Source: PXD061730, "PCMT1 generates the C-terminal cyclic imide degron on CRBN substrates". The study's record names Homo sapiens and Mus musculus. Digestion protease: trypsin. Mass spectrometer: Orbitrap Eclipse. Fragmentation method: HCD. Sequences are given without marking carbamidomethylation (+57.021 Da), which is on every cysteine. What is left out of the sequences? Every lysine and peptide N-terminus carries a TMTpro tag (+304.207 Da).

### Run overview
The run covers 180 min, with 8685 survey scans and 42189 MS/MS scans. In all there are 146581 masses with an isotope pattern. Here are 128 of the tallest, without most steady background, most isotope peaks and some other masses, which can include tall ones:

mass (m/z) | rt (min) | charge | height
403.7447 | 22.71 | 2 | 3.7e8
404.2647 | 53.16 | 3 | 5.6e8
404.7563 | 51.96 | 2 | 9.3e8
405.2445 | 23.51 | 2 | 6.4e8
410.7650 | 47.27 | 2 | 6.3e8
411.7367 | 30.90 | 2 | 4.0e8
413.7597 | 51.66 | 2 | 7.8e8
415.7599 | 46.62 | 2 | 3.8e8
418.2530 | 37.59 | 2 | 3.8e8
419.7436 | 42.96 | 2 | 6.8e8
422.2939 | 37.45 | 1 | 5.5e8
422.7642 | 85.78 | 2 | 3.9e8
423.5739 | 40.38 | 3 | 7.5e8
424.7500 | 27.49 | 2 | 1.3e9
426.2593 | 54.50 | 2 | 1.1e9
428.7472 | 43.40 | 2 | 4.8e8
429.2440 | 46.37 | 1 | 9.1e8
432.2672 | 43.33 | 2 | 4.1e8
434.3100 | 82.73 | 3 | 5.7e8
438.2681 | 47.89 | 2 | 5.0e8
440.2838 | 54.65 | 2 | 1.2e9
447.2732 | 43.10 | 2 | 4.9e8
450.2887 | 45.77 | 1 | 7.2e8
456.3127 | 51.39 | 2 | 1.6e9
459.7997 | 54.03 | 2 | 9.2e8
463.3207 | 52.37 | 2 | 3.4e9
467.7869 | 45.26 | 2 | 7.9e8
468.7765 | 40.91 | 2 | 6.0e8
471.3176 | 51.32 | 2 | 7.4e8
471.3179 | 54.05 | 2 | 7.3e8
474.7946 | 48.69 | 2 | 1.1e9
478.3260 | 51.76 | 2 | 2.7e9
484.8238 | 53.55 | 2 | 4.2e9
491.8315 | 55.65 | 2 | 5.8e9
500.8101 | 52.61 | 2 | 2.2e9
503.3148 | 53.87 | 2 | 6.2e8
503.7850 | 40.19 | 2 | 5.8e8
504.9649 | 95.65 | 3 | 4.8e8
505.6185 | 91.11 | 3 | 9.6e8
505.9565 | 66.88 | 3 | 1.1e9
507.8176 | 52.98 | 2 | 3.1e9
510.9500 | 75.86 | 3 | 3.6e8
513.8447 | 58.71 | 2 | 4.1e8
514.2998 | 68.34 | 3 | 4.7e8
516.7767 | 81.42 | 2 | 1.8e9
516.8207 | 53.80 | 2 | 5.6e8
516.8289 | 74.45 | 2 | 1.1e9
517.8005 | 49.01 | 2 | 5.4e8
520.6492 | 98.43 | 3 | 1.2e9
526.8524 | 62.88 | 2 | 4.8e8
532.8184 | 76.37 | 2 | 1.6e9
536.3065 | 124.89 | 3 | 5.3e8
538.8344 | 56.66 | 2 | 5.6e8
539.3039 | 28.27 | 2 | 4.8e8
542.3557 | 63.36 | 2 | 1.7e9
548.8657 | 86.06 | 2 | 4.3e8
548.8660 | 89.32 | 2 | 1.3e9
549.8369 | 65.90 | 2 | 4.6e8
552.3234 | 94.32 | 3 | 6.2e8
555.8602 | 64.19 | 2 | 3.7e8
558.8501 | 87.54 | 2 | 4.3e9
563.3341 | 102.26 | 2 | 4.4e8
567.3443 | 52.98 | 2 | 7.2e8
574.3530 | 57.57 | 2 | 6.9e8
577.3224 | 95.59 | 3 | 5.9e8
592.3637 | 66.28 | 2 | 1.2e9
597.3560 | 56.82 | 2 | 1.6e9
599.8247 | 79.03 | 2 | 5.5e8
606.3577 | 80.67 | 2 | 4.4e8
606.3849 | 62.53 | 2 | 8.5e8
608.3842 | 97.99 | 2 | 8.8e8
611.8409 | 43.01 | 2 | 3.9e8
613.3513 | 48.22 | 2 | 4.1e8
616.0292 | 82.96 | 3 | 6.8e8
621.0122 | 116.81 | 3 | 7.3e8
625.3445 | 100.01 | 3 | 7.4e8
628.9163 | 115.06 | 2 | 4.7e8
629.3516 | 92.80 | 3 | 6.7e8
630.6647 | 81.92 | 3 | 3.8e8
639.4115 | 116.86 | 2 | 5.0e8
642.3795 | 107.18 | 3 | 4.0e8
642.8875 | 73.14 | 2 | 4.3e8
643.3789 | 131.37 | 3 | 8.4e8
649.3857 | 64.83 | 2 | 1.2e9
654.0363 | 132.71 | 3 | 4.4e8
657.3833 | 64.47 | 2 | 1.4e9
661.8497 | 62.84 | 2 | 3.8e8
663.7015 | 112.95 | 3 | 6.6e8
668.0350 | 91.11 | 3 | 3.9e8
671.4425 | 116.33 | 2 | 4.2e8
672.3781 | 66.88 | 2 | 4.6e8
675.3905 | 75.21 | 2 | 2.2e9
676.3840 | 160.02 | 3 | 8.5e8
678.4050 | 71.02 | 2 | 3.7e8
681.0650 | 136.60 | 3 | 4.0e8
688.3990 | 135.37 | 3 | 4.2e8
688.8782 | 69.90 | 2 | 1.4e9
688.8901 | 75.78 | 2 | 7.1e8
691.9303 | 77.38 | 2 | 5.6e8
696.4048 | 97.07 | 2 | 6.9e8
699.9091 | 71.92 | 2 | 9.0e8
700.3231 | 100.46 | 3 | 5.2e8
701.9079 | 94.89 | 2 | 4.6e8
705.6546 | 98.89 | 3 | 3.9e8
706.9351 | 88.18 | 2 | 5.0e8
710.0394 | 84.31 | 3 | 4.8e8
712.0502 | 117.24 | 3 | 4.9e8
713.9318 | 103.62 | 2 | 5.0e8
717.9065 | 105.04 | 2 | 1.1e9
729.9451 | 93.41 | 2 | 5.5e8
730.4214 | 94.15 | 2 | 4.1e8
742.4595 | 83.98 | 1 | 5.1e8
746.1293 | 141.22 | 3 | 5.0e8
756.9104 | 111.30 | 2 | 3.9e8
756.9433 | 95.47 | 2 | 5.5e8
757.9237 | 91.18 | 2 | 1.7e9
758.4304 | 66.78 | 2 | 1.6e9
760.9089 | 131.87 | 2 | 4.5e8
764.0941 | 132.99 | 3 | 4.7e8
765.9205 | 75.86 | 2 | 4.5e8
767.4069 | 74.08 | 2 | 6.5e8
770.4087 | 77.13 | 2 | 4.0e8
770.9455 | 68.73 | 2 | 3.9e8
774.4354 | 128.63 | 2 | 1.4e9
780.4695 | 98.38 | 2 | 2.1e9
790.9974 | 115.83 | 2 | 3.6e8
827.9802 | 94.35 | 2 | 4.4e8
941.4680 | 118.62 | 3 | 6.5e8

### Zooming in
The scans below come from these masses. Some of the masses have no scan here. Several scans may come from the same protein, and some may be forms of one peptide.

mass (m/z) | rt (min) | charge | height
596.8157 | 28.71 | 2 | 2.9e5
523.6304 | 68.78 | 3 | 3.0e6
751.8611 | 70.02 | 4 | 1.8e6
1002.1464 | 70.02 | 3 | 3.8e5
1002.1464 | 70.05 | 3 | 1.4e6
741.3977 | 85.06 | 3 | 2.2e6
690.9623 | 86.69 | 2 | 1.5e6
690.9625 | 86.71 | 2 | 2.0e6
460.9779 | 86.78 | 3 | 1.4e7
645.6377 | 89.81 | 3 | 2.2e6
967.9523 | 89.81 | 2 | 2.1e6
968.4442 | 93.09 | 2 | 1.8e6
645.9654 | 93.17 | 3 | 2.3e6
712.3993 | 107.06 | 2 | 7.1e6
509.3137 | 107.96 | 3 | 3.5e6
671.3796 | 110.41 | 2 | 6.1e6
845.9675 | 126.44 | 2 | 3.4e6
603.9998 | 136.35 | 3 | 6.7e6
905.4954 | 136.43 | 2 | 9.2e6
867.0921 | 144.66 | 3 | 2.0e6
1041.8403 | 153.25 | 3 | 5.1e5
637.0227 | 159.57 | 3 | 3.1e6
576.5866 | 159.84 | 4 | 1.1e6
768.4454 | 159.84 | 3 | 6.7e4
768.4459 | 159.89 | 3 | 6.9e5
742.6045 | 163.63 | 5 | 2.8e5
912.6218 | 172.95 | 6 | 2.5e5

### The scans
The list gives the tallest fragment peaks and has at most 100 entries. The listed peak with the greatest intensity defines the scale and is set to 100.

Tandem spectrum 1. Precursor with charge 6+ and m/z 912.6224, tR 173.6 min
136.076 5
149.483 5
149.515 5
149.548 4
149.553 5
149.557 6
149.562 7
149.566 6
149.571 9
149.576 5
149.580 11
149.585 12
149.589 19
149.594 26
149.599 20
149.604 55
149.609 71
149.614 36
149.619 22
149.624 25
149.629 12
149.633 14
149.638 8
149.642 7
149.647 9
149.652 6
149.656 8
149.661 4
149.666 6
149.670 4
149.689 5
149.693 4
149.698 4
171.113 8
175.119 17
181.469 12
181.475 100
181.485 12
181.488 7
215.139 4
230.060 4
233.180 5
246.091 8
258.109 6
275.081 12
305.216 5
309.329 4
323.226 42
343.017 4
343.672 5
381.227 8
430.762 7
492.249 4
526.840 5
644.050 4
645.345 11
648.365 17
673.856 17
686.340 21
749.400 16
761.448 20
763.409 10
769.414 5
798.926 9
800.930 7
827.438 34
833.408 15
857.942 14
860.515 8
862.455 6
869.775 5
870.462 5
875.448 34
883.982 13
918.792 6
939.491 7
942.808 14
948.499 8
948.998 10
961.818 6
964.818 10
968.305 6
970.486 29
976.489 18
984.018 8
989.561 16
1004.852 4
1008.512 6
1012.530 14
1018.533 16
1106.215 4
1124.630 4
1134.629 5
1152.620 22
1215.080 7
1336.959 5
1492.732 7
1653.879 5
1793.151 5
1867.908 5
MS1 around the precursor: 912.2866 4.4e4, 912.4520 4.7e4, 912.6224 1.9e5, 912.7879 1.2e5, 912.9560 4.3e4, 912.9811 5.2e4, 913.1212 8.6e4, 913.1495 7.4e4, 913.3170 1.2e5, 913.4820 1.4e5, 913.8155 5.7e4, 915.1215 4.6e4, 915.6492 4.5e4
Ion assignments: no assignments
ID: no reliable match

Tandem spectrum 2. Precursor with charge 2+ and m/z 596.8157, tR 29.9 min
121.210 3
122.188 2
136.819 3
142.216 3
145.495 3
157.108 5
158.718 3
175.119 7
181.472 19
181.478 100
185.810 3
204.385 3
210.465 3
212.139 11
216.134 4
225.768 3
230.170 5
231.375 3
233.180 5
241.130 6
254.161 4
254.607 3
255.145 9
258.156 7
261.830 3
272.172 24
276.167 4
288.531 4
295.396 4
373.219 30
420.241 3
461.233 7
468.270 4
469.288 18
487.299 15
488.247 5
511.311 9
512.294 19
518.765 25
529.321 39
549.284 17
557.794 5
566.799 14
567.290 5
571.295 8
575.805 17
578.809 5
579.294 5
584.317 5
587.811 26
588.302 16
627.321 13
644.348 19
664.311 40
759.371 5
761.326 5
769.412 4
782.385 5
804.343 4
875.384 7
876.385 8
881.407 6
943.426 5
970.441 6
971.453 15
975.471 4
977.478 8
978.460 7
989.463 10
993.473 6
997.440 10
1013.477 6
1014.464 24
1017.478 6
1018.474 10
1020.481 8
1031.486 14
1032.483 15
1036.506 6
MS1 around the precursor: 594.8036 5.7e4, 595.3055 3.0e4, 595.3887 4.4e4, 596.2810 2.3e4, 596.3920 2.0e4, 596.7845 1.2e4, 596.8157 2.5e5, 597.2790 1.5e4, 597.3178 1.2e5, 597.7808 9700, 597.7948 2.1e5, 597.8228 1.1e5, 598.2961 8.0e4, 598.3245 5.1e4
Ion assignments:
mz,ion
175.119,y1
272.172,y2
529.321,y4
644.348,y5
759.371,y6
549.284,b2
664.311,b3
461.233,b5 2+
157.108,y1-H2O
254.161,y2-H2O
255.145,y2-NH3
511.311,y4-H2O
512.294,y4-NH3
627.321,y5-NH3
587.811,prec-H2O 2+
588.302,prec-NH3 2+
ID: EDDTRPR, very likely, 90%

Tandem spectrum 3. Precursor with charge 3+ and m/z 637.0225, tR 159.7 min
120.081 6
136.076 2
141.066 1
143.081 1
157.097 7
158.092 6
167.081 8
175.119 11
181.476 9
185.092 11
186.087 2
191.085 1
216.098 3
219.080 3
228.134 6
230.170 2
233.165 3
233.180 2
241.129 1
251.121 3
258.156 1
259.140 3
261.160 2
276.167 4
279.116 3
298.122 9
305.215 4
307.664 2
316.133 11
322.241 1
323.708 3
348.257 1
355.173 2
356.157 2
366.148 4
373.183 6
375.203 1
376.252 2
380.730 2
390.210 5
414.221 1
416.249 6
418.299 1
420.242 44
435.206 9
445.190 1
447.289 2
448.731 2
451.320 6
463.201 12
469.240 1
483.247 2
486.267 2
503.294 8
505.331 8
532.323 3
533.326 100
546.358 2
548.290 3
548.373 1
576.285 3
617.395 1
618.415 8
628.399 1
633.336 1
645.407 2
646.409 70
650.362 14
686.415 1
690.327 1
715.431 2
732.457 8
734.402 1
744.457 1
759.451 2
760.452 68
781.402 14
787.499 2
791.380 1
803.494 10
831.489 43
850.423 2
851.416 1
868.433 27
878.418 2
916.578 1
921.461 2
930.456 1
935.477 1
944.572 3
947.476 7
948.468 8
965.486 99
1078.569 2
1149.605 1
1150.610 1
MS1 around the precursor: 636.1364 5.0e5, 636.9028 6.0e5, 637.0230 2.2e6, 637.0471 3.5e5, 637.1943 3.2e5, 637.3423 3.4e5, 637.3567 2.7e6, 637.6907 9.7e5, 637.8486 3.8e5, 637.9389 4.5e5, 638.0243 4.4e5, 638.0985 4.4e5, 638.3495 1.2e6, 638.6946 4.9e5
Ion assignments:
mz,ion
175.119,y1
276.167,y2
390.210,y3
503.294,y4
650.362,y5
781.402,y6
868.433,y7
965.486,y8
483.247,y8 2+
1078.569,y9
1149.605,y10
420.242,b1
533.326,b2
646.409,b3
760.452,b4
831.489,b5
944.572,b6
158.092,y1-NH3
258.156,y2-H2O
259.140,y2-NH3
373.183,y3-NH3
486.267,y4-NH3
633.336,y5-NH3
850.423,y7-H2O
947.476,y8-H2O
948.468,y8-NH3
628.399,b3-H2O
505.331,a2
618.415,a3
732.457,a4
803.494,a5
916.578,a6
157.097,int(PS-CO)
167.081,int(PS-H2O)
185.092,int(PS)
186.087,int(NA)
191.085,int(SM-CO)
216.098,int(NT)
219.080,int(SM)
228.134,int(LN)
233.165,int(FI-CO)
251.121,int(MF-CO)
261.160,int(FI)
279.116,int(MF)
298.122,int(PSM-H2O)
316.133,int(PSM)
366.148,int(SMF)
375.203,int(FIN)
463.201,int(PSMF)
576.285,int(PSMFI)
690.327,int(PSMFIN)
120.081,immonium F
305.215,tag ion
1150.610,y10 isotope
ID: DLLNALPSMFINTR, near certain, 99%

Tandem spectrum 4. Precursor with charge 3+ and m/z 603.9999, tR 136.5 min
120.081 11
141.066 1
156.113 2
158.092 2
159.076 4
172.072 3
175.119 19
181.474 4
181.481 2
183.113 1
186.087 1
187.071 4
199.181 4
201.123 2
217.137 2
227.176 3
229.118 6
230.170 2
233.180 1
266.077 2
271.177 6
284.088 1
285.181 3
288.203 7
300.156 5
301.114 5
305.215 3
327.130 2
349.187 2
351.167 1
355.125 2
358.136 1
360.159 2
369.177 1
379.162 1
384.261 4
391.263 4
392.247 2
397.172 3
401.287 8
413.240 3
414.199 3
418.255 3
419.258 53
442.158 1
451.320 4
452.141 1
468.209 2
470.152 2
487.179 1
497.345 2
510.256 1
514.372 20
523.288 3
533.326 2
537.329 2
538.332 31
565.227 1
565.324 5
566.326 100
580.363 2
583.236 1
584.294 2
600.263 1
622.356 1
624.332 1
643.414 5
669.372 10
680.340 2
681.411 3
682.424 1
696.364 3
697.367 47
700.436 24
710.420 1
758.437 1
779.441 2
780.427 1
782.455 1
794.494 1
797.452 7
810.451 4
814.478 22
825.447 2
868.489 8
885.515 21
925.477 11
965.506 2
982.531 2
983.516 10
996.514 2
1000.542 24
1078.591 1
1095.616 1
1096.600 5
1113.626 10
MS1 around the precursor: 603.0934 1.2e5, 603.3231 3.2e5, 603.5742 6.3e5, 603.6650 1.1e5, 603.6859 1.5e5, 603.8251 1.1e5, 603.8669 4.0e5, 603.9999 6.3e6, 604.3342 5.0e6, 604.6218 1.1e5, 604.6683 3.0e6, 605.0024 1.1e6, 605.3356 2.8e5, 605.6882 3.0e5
Ion assignments:
mz,ion
175.119,y1
288.203,y2
401.287,y3
514.372,y4
643.414,y5
700.436,y6
814.478,y7
885.515,y8
1000.542,y9
1113.626,y10
419.258,b1
566.326,b2
697.367,b3
810.451,b4
925.477,b5
996.514,b6
158.092,y1-NH3
271.177,y2-NH3
384.261,y3-NH3
497.345,y4-NH3
682.424,y6-H2O
797.452,y7-NH3
868.489,y8-NH3
982.531,y9-H2O
983.516,y9-NH3
1095.616,y10-H2O
1096.600,y10-NH3
680.340,b3-NH3
391.263,a1
538.332,a2
669.372,a3
782.455,a4
159.076,int(DA-CO)
172.072,int(NG)
186.087,int(AN)
187.071,int(DA)
199.181,int(LL-CO)
201.123,int(LD-CO)
227.176,int(LL)
229.118,int(LD)
300.156,int(LDA)
301.114,int(DAN)
358.136,int(DANG)
360.159,int(MLD)
413.240,int(GELL)
414.199,int(LDAN)
120.081,immonium F
305.215,tag ion
ID: NFMLDANGELLIR, near certain, 99%

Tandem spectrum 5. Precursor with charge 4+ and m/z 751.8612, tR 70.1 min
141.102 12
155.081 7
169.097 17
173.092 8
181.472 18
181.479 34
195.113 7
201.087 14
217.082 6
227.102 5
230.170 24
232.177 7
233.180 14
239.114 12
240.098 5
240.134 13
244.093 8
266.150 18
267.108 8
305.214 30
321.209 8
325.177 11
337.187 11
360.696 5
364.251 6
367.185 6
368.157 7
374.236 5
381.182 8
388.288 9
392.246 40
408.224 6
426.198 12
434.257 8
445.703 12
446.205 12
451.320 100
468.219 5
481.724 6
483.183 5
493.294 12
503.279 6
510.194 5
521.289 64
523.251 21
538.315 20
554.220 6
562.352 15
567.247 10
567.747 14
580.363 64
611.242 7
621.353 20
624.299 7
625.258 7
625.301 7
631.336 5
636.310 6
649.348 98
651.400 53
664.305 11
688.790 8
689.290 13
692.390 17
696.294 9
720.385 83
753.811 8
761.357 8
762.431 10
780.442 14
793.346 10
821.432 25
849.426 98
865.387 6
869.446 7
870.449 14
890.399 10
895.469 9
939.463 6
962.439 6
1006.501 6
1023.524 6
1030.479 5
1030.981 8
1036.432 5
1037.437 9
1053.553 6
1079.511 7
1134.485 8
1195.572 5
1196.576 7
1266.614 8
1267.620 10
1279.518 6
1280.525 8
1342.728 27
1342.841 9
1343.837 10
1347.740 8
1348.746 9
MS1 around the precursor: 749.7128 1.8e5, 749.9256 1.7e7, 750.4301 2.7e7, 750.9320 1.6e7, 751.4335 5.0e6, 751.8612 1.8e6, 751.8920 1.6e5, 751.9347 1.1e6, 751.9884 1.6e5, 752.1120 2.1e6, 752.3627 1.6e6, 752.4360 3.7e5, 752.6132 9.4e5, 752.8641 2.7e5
Ion assignments:
mz,ion
451.320,y1
580.363,y2
651.400,y3
780.442,y4
895.469,y5
1023.524,y6
1195.572,y8
1266.614,y9
392.246,b1
521.289,b2
649.348,b3
720.385,b4
849.426,b5
562.352,y2-H2O
762.431,y4-H2O
1006.501,y6-NH3
625.301,y9-NH3 2+
503.279,b2-H2O
631.336,b3-H2O
364.251,a1
493.294,a2
621.353,a3
692.390,a4
821.432,a5
141.102,int(PA-CO)
169.097,int(PA)
173.092,int(AE-CO)
195.113,int(PP)
201.087,int(AE)
217.082,int(DT)
227.102,int(EP)
239.114,int(TH)
240.134,int(PAA)
244.093,int(DQ)
266.150,int(PPA)
267.108,int(HE)
337.187,int(PPAA)
368.157,int(THE)
408.224,int(PPAAA)
426.198,int(QAEP)
483.183,int(DTHE)
523.251,int(PPAAAD)
305.214,tag ion
1196.576,y8 isotope
1267.620,y9 isotope
ID: SEQAEPPAAADTHEAGDQN[Deamidated]EAEK, near certain, 98%

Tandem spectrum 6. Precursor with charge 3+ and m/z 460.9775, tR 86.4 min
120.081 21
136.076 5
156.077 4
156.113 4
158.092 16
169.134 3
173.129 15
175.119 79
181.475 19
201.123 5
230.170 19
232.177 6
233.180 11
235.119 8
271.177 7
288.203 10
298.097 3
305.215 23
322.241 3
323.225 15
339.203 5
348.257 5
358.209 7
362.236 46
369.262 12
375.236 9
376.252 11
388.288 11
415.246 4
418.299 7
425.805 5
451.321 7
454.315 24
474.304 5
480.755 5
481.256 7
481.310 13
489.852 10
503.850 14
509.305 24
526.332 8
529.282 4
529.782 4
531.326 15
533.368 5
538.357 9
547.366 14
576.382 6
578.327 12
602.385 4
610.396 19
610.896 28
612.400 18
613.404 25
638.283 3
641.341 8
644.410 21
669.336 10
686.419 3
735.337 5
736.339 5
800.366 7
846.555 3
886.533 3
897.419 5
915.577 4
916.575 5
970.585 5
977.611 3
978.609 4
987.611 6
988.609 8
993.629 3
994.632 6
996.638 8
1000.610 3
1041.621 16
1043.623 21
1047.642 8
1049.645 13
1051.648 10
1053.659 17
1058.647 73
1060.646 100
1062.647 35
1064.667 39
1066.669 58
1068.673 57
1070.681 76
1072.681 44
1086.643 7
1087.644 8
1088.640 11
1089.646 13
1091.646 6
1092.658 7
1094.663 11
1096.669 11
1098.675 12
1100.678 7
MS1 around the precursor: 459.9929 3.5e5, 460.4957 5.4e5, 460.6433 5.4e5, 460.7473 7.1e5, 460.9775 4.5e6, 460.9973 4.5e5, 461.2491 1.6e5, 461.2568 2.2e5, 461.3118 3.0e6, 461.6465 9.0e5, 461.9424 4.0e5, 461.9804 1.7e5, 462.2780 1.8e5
Ion assignments:
mz,ion
175.119,y1
288.203,y2
375.236,y3
474.304,y4
531.326,y5
644.410,y6
369.262,b1 2+
425.805,b2 2+
454.315,b3 2+
503.850,b4 2+
547.366,b5 2+
158.092,y1-NH3
271.177,y2-NH3
358.209,y3-NH3
538.357,b5-H2O 2+
305.215,tag ion
ID: KLGVSIR, near certain, 99%

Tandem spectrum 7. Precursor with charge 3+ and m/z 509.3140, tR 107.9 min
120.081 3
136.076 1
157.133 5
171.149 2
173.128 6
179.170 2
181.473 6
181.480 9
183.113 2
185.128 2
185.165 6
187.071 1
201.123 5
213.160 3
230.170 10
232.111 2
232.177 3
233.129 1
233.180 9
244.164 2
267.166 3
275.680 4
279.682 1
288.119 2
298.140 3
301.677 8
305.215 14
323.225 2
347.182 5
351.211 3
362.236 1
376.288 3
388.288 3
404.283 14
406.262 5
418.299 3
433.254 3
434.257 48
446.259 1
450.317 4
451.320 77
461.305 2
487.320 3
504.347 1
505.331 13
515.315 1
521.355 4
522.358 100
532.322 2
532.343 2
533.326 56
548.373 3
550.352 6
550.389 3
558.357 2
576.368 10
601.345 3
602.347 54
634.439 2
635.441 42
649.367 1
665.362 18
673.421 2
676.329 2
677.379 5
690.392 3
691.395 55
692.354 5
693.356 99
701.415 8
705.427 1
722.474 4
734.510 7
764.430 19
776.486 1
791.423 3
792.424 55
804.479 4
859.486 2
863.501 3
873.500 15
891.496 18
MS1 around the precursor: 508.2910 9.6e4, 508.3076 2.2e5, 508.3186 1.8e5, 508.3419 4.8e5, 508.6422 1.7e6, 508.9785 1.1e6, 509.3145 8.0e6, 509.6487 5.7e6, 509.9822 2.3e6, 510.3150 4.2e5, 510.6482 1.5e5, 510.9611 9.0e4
Ion assignments:
mz,ion
451.320,y1
522.358,y2
635.441,y3
734.510,y4
434.257,b1
533.326,b2
693.356,b3
792.424,b4
891.496,b5
504.347,y2-H2O
515.315,b2-H2O
406.262,a1
505.331,a2
665.362,a3
764.430,a4
863.501,a5
157.133,int(LA-CO)
185.128,int(LA)
185.165,int(VL-CO)
213.160,int(VL)
305.215,tag ion
ID: EVCVVLAK, near certain, 99%
Likely co-fragmented peptide: VTADISLAK/3 at m/z 509.32, with b3 576.368, b4 691.395, y4 722.474, b5 804.479

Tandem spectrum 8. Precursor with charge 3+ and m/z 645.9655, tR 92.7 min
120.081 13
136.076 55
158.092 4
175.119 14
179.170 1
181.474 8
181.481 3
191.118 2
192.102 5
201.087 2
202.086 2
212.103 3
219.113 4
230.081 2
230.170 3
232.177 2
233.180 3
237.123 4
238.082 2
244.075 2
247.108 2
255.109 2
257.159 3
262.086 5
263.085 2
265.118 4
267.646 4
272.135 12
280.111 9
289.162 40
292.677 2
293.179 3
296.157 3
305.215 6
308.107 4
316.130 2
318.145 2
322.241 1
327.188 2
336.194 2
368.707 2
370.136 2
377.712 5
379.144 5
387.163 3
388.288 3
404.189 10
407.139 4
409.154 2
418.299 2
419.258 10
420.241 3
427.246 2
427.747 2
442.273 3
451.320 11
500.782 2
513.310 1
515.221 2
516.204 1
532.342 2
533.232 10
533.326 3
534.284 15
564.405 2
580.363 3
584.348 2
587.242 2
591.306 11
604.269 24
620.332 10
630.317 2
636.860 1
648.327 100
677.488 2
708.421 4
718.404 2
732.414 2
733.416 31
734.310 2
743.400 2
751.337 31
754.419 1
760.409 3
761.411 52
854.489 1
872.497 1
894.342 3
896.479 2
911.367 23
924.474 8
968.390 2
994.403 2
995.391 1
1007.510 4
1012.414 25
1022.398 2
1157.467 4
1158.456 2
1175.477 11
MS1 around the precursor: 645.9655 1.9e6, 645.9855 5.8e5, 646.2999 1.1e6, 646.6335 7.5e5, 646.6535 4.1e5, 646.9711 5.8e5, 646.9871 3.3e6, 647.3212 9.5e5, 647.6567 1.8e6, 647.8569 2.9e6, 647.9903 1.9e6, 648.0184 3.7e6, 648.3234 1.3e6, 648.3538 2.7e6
Ion assignments:
mz,ion
175.119,y1
289.162,y2
404.189,y3
533.232,y4
604.269,y5
751.337,y6
911.367,y7
1012.414,y8
1175.477,y9
419.258,b1
534.284,b2
591.306,b3
648.327,b4
761.411,b5
924.474,b6
158.092,y1-NH3
272.135,y2-NH3
387.163,y3-NH3
515.221,y4-H2O
516.204,y4-NH3
587.242,y5-NH3
734.310,y6-NH3
894.342,y7-NH3
994.403,y8-H2O
995.391,y8-NH3
1157.467,y9-H2O
1158.456,y9-NH3
630.317,b4-H2O
743.400,b5-H2O
1007.510,b7-H2O
620.332,a4
733.416,a5
896.479,a6
191.118,int(FA-CO)
201.087,int(AE)
219.113,int(FA)
237.123,int(YT-CO)
244.075,int(TC-H2O)
247.108,int(YT-H2O)
262.086,int(TC)
265.118,int(YT)
280.111,int(CF-CO)
308.107,int(CF)
379.144,int(CFA)
409.154,int(TCF)
120.081,immonium F
136.076,immonium Y
305.215,tag ion
ID: NDGGIYTCFAEN[Deamidated]NR, near certain, 99%

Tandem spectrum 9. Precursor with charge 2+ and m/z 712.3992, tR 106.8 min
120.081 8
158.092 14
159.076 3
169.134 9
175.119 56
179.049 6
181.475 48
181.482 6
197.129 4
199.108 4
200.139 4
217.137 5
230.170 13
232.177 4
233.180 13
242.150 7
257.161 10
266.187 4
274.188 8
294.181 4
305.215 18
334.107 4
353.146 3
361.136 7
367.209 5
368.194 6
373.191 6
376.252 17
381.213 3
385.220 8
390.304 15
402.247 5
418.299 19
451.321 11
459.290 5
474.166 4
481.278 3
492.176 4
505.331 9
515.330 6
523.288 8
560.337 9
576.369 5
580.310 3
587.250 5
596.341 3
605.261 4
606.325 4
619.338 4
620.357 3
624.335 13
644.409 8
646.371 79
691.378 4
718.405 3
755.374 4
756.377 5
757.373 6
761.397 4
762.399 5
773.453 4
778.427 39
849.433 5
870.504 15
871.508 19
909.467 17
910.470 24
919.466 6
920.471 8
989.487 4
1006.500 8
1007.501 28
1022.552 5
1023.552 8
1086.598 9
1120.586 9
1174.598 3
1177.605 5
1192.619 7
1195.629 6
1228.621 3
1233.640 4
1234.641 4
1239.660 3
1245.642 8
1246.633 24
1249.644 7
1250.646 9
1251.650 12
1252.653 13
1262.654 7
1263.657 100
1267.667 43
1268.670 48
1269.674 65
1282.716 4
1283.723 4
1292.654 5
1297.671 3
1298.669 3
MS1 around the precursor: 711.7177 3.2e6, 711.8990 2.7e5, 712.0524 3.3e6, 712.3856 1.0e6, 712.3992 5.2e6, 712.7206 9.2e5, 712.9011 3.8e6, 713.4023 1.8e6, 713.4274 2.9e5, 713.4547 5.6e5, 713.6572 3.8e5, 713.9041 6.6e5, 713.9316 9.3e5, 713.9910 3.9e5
Ion assignments:
mz,ion
175.119,y1
274.188,y2
402.247,y3
515.330,y4
646.371,y5
761.397,y6
919.466,y8
1006.500,y9
418.299,b1
505.331,b2
576.369,b3
778.427,b5
909.467,b6
1022.552,b7
158.092,y1-NH3
257.161,y2-NH3
385.220,y3-NH3
390.304,a1
334.107,int(SDM)
361.136,int(SASD)
373.191,int(MLQ)
305.215,tag ion
ID: LSASDMLQVR, near certain, 99%
Likely co-fragmented peptide: AM[Oxidation]TMPPVSQPEGSIVLR/3 at m/z 711.72, with b2 523.288, b3 624.335, y6 644.409, b4 755.374, y7 773.453, y8 870.504

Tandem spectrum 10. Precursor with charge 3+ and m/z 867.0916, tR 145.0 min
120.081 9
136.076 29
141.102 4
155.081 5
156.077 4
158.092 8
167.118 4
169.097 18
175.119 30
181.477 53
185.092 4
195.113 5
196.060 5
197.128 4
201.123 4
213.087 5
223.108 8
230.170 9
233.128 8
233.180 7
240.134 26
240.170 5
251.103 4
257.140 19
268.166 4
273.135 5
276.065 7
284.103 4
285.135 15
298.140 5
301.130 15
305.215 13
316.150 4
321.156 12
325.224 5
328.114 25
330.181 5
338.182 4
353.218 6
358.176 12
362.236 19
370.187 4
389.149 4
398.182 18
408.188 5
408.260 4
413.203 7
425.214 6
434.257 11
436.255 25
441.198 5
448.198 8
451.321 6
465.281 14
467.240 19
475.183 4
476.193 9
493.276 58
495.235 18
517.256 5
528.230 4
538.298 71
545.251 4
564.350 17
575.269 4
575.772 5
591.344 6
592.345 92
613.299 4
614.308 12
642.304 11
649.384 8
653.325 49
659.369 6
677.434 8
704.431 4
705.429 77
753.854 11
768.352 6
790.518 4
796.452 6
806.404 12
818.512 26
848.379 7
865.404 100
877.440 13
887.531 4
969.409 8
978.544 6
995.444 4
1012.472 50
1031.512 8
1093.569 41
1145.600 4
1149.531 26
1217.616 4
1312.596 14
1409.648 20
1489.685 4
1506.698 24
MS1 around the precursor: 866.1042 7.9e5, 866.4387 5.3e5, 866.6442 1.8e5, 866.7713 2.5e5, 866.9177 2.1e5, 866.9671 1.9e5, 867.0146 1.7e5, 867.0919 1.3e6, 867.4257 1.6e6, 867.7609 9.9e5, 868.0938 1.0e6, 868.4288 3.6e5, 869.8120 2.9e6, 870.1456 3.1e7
Ion assignments:
mz,ion
175.119,y1
338.182,y2
425.214,y3
538.298,y4
653.325,y5
768.352,y6
865.404,y7
1012.472,y8
1149.531,y9
575.269,y9 2+
1312.596,y10
1409.648,y11
1506.698,y12
753.854,y12 2+
362.236,b1
493.276,b2
592.345,b3
705.429,b4
818.512,b5
978.544,b6
1093.569,b7
158.092,y1-NH3
321.156,y2-NH3
408.188,y3-NH3
848.379,y7-NH3
995.444,y8-NH3
1489.685,y12-NH3
465.281,a2
564.350,a3
677.434,a4
790.518,a5
167.118,int(PP-CO)
185.092,int(DP-CO)
195.113,int(PP)
201.123,int(LS)
213.087,int(DP)
223.108,int(SY-CO)
251.103,int(SY)
257.140,int(HF-CO)
273.135,int(YH-CO)
276.065,int(CD)
285.135,int(HF)
298.140,int(DLS-H2O)
301.130,int(YH)
316.150,int(DLS)
328.114,int(PDD)
358.176,int(PPY)
389.149,int(LCD)
398.182,int(PYH)
441.198,int(PDDL)
448.198,int(YHF)
475.183,int(FPDD)
495.235,int(PPYH)
528.230,int(PDDLS)
545.251,int(PYHF)
642.304,int(PPYHF)
120.081,immonium F
136.076,immonium Y
305.215,tag ion
575.772,y9 2+ isotope
ID: GMVLLCDPPYHFPDDLSYR, near certain, 99%

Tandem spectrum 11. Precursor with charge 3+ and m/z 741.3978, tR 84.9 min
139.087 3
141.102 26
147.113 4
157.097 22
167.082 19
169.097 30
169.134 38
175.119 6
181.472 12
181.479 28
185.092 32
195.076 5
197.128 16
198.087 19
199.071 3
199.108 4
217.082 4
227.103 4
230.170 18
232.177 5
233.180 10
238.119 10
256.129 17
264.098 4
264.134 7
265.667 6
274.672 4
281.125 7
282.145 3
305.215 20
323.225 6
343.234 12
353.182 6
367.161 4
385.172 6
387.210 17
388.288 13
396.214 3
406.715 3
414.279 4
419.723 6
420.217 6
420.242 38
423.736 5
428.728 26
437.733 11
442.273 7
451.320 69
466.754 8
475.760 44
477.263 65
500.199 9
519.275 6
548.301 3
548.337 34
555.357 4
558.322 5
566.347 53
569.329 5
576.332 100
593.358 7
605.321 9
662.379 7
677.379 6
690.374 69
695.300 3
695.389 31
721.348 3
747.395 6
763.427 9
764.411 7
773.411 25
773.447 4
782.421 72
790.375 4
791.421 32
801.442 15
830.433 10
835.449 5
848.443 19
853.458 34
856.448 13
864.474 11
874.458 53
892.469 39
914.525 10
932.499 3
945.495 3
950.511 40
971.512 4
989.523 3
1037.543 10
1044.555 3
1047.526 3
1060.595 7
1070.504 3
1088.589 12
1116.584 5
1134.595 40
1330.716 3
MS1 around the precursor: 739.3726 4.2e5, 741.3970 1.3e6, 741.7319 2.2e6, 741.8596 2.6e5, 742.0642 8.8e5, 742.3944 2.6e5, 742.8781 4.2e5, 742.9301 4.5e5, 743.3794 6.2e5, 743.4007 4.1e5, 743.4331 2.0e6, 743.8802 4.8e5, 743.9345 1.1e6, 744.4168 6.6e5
Ion assignments:
mz,ion
451.320,y1
566.347,y2
695.389,y3
782.421,y4
853.458,y5
950.511,y6
475.760,y6 2+
1037.543,y7
519.275,y7 2+
1134.595,y8
1330.716,y10
420.242,b1
477.263,b2
576.332,b3
690.374,b4
791.421,b5
892.469,b6
989.523,b7
1088.589,b8
274.672,y2-H2O 2+
677.379,y3-H2O
764.411,y4-H2O
835.449,y5-H2O
932.499,y6-H2O
466.754,y6-H2O 2+
1116.584,y8-H2O
558.322,b3-H2O
773.411,b5-H2O
874.458,b6-H2O
971.512,b7-H2O
548.337,a3
662.379,a4
763.427,a5
864.474,a6
1060.595,a8
141.102,int(PA-CO)
157.097,int(GV)
167.082,int(PS-H2O)
169.097,int(PA)
169.134,int(PV-CO)
185.092,int(PS)
197.128,int(PV)
199.071,int(SE-H2O)
199.108,int(TP)
217.082,int(SE)
238.119,int(SPA-H2O)
256.129,int(SPA)
264.134,int(PSP-H2O)
282.145,int(PSP)
353.182,int(PSPA)
385.172,int(PASE)
500.199,int(PASED)
305.215,tag ion
ID: DGVNTTPVPSPASEDK, near certain, 99%

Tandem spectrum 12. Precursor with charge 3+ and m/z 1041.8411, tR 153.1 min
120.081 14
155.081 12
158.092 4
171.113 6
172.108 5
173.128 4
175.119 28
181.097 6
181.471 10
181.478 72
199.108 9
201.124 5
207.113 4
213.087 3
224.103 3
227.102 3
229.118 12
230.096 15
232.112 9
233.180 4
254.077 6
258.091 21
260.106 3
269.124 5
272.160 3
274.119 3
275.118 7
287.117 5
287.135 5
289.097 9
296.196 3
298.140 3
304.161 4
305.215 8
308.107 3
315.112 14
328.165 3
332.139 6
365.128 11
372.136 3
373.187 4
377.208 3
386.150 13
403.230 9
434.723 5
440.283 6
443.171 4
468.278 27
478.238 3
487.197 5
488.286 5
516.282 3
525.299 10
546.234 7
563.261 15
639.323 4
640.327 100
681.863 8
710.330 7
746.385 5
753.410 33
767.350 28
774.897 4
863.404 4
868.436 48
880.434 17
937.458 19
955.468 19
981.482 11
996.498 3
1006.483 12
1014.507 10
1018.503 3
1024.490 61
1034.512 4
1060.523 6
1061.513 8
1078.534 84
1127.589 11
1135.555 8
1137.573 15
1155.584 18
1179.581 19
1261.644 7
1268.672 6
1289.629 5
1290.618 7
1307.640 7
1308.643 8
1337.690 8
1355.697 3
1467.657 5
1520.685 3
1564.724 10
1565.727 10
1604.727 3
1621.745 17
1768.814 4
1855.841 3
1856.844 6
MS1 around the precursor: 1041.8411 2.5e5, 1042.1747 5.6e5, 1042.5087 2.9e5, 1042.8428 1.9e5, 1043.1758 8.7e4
Ion assignments:
mz,ion
175.119,y1
304.161,y2
403.230,y3
563.261,y4
710.330,y5
767.350,y6
880.434,y7
981.482,y8
1078.534,y9
1179.581,y10
1307.640,y11
1564.724,y13
1621.745,y14
1768.814,y15
1855.841,y16
468.278,b1
525.299,b2
640.327,b3
753.410,b4
868.436,b5
955.468,b6
1155.584,b8
1268.672,b9
1355.697,b10
158.092,y1-NH3
287.135,y2-NH3
546.234,y4-NH3
863.404,y7-NH3
1060.523,y9-H2O
1061.513,y9-NH3
1289.629,y11-H2O
1290.618,y11-NH3
1604.727,y14-NH3
937.458,b6-H2O
1024.490,b7-H2O
1137.573,b8-H2O
1337.690,b10-H2O
440.283,a1
1127.589,a8
155.081,int(GP)
171.113,int(LG)
173.128,int(SL-CO)
181.097,int(TP-H2O)
199.108,int(TP)
201.124,int(SL)
229.118,int(DL)
230.096,int(PC-CO)
232.112,int(CV-CO)
258.091,int(PC)
260.106,int(CV)
272.160,int(TLG)
289.097,int(CQ)
308.107,int(FC)
315.112,int(GPC)
365.128,int(GFC)
386.150,int(PCQ)
443.171,int(GPCQ)
487.197,int(PCQT)
516.282,int(PTLGF)
120.081,immonium F
305.215,tag ion
1308.643,y11 isotope
1565.727,y13 isotope
1856.844,y16 isotope
ID: YGDLDSSLISFGPCQTPTLGFCVER, near certain, 99%

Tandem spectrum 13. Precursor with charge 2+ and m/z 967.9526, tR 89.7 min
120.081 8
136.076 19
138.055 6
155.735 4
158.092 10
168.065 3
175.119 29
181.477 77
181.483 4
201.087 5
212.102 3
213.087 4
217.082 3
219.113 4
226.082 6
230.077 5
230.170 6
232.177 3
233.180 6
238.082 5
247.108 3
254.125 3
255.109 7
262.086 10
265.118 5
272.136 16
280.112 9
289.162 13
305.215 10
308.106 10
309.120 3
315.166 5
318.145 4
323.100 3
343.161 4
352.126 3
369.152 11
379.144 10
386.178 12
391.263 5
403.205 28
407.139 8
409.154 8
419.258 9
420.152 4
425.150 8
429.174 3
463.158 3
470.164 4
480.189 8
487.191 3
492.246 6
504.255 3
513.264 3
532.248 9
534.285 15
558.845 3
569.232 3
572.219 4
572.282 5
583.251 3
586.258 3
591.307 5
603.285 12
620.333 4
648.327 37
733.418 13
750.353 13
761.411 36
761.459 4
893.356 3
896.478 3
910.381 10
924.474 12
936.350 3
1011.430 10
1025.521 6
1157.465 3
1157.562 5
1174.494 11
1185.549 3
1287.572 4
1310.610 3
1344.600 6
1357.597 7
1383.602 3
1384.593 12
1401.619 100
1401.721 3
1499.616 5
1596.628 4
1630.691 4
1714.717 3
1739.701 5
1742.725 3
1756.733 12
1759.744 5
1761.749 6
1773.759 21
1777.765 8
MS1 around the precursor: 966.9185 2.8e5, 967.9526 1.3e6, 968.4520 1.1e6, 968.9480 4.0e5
Compared with scan 8, the neutral mass is about 0.98 Da lighter. Shared peaks include scan 8's b1, b2, b3, b4, b5, b6, y1 and y2. Shifted by that mass: that scan's y3 to 403.205, y4 to 532.248, y5 to 603.285, y6 to 750.353, y7 to 910.381.
Ion assignments:
mz,ion
175.119,y1
289.162,y2
403.205,y3
532.248,y4
603.285,y5
750.353,y6
910.381,y7
1011.430,y8
1174.494,y9
1287.572,y10
1344.600,y11
1401.619,y12
419.258,b1
534.285,b2
591.307,b3
648.327,b4
761.411,b5
924.474,b6
1025.521,b7
1185.549,b8
158.092,y1-NH3
272.136,y2-NH3
386.178,y3-NH3
586.258,y5-NH3
893.356,y7-NH3
1157.465,y9-NH3
1383.602,y12-H2O
1384.593,y12-NH3
1499.616,y13-NH3
391.263,a1
620.333,a4
733.418,a5
896.478,a6
1157.562,a8
201.087,int(AE)
219.113,int(FA)
230.077,int(DGG)
247.108,int(YT-H2O)
262.086,int(TC)
265.118,int(YT)
280.112,int(CF-CO)
308.106,int(CF)
343.161,int(DGGI)
379.144,int(CFA)
407.139,int(YTC-H2O)
409.154,int(TCF)
425.150,int(YTC)
429.174,int(AENN)
480.189,int(TCFA)
572.219,int(YTCF)
120.081,immonium F
136.076,immonium Y
305.215,tag ion
ID: NDGGIYTCFAENNR, near certain, 99%

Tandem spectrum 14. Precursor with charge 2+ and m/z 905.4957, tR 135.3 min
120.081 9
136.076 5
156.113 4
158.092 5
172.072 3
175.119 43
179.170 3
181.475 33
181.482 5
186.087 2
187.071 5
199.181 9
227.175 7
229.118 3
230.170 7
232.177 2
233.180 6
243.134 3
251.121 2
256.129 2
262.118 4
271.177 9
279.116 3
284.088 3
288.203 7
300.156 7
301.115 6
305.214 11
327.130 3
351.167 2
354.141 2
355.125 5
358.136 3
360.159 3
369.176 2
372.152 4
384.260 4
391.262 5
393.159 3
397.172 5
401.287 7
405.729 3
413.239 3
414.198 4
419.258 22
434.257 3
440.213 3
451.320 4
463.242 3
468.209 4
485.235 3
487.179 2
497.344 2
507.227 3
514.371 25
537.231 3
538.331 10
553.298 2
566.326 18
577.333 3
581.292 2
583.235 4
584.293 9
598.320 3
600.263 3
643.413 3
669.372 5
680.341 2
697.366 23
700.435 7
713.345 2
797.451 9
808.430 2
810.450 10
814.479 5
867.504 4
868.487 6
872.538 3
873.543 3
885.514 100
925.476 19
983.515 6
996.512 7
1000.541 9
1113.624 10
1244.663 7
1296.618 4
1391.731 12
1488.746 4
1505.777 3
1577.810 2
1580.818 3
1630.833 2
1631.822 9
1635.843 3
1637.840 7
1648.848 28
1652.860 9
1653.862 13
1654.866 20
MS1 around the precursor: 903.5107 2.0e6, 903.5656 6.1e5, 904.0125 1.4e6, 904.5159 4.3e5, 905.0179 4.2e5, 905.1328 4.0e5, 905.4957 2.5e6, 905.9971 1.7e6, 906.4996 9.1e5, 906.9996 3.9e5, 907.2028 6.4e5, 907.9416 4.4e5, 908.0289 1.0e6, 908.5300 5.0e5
The same neutral mass as scan 4, at another charge. Recurring here: scan 4's y3, y4, y5, y6, y7, y8, y9 and y10.
Ion assignments:
mz,ion
175.119,y1
288.203,y2
401.287,y3
514.371,y4
643.413,y5
700.435,y6
814.479,y7
885.514,y8
1000.541,y9
1113.624,y10
1244.663,y11
1391.731,y12
419.258,b1
566.326,b2
697.366,b3
810.450,b4
925.476,b5
996.512,b6
1296.618,b9
158.092,y1-NH3
271.177,y2-NH3
384.260,y3-NH3
497.344,y4-NH3
797.451,y7-NH3
867.504,y8-H2O
868.487,y8-NH3
434.257,y8-H2O 2+
983.515,y9-NH3
680.341,b3-NH3
391.262,a1
538.331,a2
669.372,a3
172.072,int(NG)
186.087,int(AN)
187.071,int(DA)
199.181,int(LL-CO)
227.175,int(LL)
229.118,int(LD)
243.134,int(EL)
251.121,int(FM-CO)
279.116,int(FM)
300.156,int(LDA)
301.115,int(DAN)
358.136,int(DANG)
360.159,int(MLD)
372.152,int(ANGE)
413.239,int(GELL)
414.198,int(LDAN)
507.227,int(FMLD)
120.081,immonium F
305.214,tag ion
ID: NFMLDANGELLIR, near certain, 99%

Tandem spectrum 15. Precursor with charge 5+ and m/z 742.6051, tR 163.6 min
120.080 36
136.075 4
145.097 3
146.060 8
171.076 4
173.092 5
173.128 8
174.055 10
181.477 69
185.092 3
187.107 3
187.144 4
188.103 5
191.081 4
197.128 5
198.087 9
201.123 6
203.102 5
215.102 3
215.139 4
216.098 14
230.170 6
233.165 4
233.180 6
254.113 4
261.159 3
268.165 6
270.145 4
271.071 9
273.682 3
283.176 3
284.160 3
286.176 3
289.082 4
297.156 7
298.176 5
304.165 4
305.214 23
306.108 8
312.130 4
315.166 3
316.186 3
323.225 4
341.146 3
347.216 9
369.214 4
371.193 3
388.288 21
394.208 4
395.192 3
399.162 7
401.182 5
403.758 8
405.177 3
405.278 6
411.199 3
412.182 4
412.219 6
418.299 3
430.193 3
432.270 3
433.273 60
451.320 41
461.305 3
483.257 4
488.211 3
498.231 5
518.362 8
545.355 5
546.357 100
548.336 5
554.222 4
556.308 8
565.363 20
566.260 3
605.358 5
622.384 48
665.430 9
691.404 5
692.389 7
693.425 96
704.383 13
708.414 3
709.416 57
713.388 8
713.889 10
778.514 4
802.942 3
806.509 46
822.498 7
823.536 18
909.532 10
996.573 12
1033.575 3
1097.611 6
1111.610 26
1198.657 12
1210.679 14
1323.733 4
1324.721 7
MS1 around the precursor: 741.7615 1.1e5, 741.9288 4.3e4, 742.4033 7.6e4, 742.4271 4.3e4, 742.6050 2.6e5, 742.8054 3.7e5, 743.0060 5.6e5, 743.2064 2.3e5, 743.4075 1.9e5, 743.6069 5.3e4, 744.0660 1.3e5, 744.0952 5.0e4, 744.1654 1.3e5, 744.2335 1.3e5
Ion assignments:
mz,ion
451.320,y1
565.363,y2
622.384,y3
709.416,y4
822.498,y5
909.532,y6
1097.611,y8
1198.657,y9
433.273,b1
546.357,b2
693.425,b3
806.509,b4
1111.610,b6
1210.679,b7
1324.721,b8
548.336,y2-NH3
605.358,y3-NH3
691.404,y4-H2O
692.389,y4-NH3
405.278,a1
518.362,a2
665.430,a3
778.514,a4
145.097,int(TA-CO)
173.092,int(TA)
173.128,int(TV-CO)
185.092,int(TT-H2O)
187.107,int(DV-CO)
187.144,int(TL-CO)
188.103,int(NT-CO)
197.128,int(TL-H2O)
198.087,int(NT-H2O)
201.123,int(TV)
203.102,int(TT)
215.102,int(DV)
215.139,int(TL)
216.098,int(NT)
233.165,int(IF-CO)
261.159,int(IF)
268.165,int(LTA-H2O)
286.176,int(LTA)
297.156,int(VNT-H2O)
298.176,int(TLT-H2O)
304.165,int(LW[Trp->Kynurenin])
306.108,int(W[Trp->Kynurenin]D)
315.166,int(VNT)
316.186,int(TLT)
405.177,int(W[Trp->Kynurenin]DV)
430.193,int(DVNT)
566.260,int(FLW[Trp->Kynurenin]D)
120.080,immonium F
305.214,tag ion
ID: QIFLW[Trp->Kynurenin]DVNTLTALTASNNTVTTSSLSGNK, very likely, 90%

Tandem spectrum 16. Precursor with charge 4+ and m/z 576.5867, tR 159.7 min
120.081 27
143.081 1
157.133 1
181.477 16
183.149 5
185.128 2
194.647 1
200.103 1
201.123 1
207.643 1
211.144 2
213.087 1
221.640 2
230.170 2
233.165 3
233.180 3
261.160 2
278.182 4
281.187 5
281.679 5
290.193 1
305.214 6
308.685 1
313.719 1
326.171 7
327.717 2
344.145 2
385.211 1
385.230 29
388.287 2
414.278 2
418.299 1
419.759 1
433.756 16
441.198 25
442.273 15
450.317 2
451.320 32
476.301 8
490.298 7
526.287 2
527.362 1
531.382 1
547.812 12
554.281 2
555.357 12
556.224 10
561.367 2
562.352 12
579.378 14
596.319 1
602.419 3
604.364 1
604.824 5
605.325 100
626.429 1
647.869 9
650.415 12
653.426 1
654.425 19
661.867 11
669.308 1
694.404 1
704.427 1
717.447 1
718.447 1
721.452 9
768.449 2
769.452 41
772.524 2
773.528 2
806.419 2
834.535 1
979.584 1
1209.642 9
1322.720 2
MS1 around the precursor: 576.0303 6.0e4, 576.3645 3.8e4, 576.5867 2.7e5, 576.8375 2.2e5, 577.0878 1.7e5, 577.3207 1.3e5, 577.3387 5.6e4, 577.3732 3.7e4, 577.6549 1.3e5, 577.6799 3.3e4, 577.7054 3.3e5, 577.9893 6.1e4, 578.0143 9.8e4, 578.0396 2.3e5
Ion assignments:
mz,ion
451.320,y1
579.378,y2
290.193,y2 2+
650.415,y3
721.452,y4
834.535,y5
442.273,b1
221.640,b1 2+
555.357,b2
278.182,b2 2+
654.425,b3
327.717,b3 2+
769.452,b4
385.230,b4 2+
433.756,b5 2+
979.584,b6
490.298,b6 2+
547.812,b7 2+
1209.642,b8
605.325,b8 2+
1322.720,b9
661.867,b9 2+
561.367,y2-H2O
562.352,y2-NH3
281.679,y2-NH3 2+
704.427,y4-NH3
596.319,b8-H2O 2+
414.278,a1
527.362,a2
626.429,a3
768.449,prec 3+
143.081,int(AA)
157.133,int(LA-CO)
183.149,int(PI-CO)
185.128,int(LA)
200.103,int(AQ)
211.144,int(PI)
213.087,int(DP)
233.165,int(IF-CO)
261.160,int(IF)
326.171,int(DPI)
344.145,int(IDD)
441.198,int(DPID)
554.281,int(PIDDI)
120.081,immonium F
305.214,tag ion
ID: HLVDPIDDIFLAAQK, near certain, 99%

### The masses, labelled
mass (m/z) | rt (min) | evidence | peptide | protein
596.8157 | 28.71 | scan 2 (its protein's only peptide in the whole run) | EDDTRPR | Wasf3 (rests on one peptide)
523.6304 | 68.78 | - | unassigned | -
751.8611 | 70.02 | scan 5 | SEQAEPPAAADTHEAGDQN[Deamidated]EAEK | Nherf1
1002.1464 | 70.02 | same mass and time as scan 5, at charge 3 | SEQAEPPAAADTHEAGDQN[Deamidated]EAEK | Nherf1
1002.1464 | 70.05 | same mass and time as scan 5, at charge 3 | SEQAEPPAAADTHEAGDQN[Deamidated]EAEK | Nherf1
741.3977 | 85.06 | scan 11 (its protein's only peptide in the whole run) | DGVNTTPVPSPASEDK | Macrod2 (rests on one peptide)
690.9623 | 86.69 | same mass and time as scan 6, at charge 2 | KLGVSIR | Nherf1
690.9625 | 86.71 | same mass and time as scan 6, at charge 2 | KLGVSIR | Nherf1
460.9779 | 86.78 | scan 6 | KLGVSIR | Nherf1
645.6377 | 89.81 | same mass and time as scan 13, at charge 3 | NDGGIYTCFAENNR | Cntn1
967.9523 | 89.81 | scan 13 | NDGGIYTCFAENNR | Cntn1
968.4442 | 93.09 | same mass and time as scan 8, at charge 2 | NDGGIYTCFAEN[Deamidated]NR | Cntn1
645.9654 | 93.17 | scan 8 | NDGGIYTCFAEN[Deamidated]NR | Cntn1
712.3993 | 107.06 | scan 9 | LSASDMLQVR | Wdr48
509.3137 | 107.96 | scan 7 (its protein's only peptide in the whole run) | EVCVVLAK | Chmp3 (rests on one peptide)
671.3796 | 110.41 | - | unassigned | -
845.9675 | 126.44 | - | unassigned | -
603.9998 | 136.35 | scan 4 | NFMLDANGELLIR | Cntn1
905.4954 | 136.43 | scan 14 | NFMLDANGELLIR | Cntn1
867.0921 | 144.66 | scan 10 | GMVLLCDPPYHFPDDLSYR | Cntn1
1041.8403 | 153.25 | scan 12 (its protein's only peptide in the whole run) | YGDLDSSLISFGPCQTPTLGFCVER | Top3b (rests on one peptide)
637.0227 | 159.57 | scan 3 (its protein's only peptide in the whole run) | DLLNALPSMFINTR | Sec24b (rests on one peptide)
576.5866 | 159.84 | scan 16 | HLVDPIDDIFLAAQK | Dglucy
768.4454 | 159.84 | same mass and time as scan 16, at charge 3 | HLVDPIDDIFLAAQK | Dglucy
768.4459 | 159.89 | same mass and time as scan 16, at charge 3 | HLVDPIDDIFLAAQK | Dglucy
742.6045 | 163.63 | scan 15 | QIFLW[Trp->Kynurenin]DVNTLTALTASNNTVTTSSLSGNK | Wdr48
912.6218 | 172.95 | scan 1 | unassigned | -

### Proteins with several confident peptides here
- Scans 4, 8, 10, 13 and 14: 3 peptides of Contactin-1 (Cntn1, P12960). These scans cover residues 153-171, 477-490 and 561-573 of its 1020 residues.
- Scans 5 and 6: 2 peptides of Na(+)/H(+) exchange regulatory cofactor NHE-RF1 (Nherf1, P70441). These scans cover residues 101-107 and 117-139 of its 355 residues.
- Scans 9 and 15: 2 peptides of WD repeat-containing protein 48 (Wdr48, Q8BH57). These scans cover residues 140-168 and 585-594 of its 676 residues.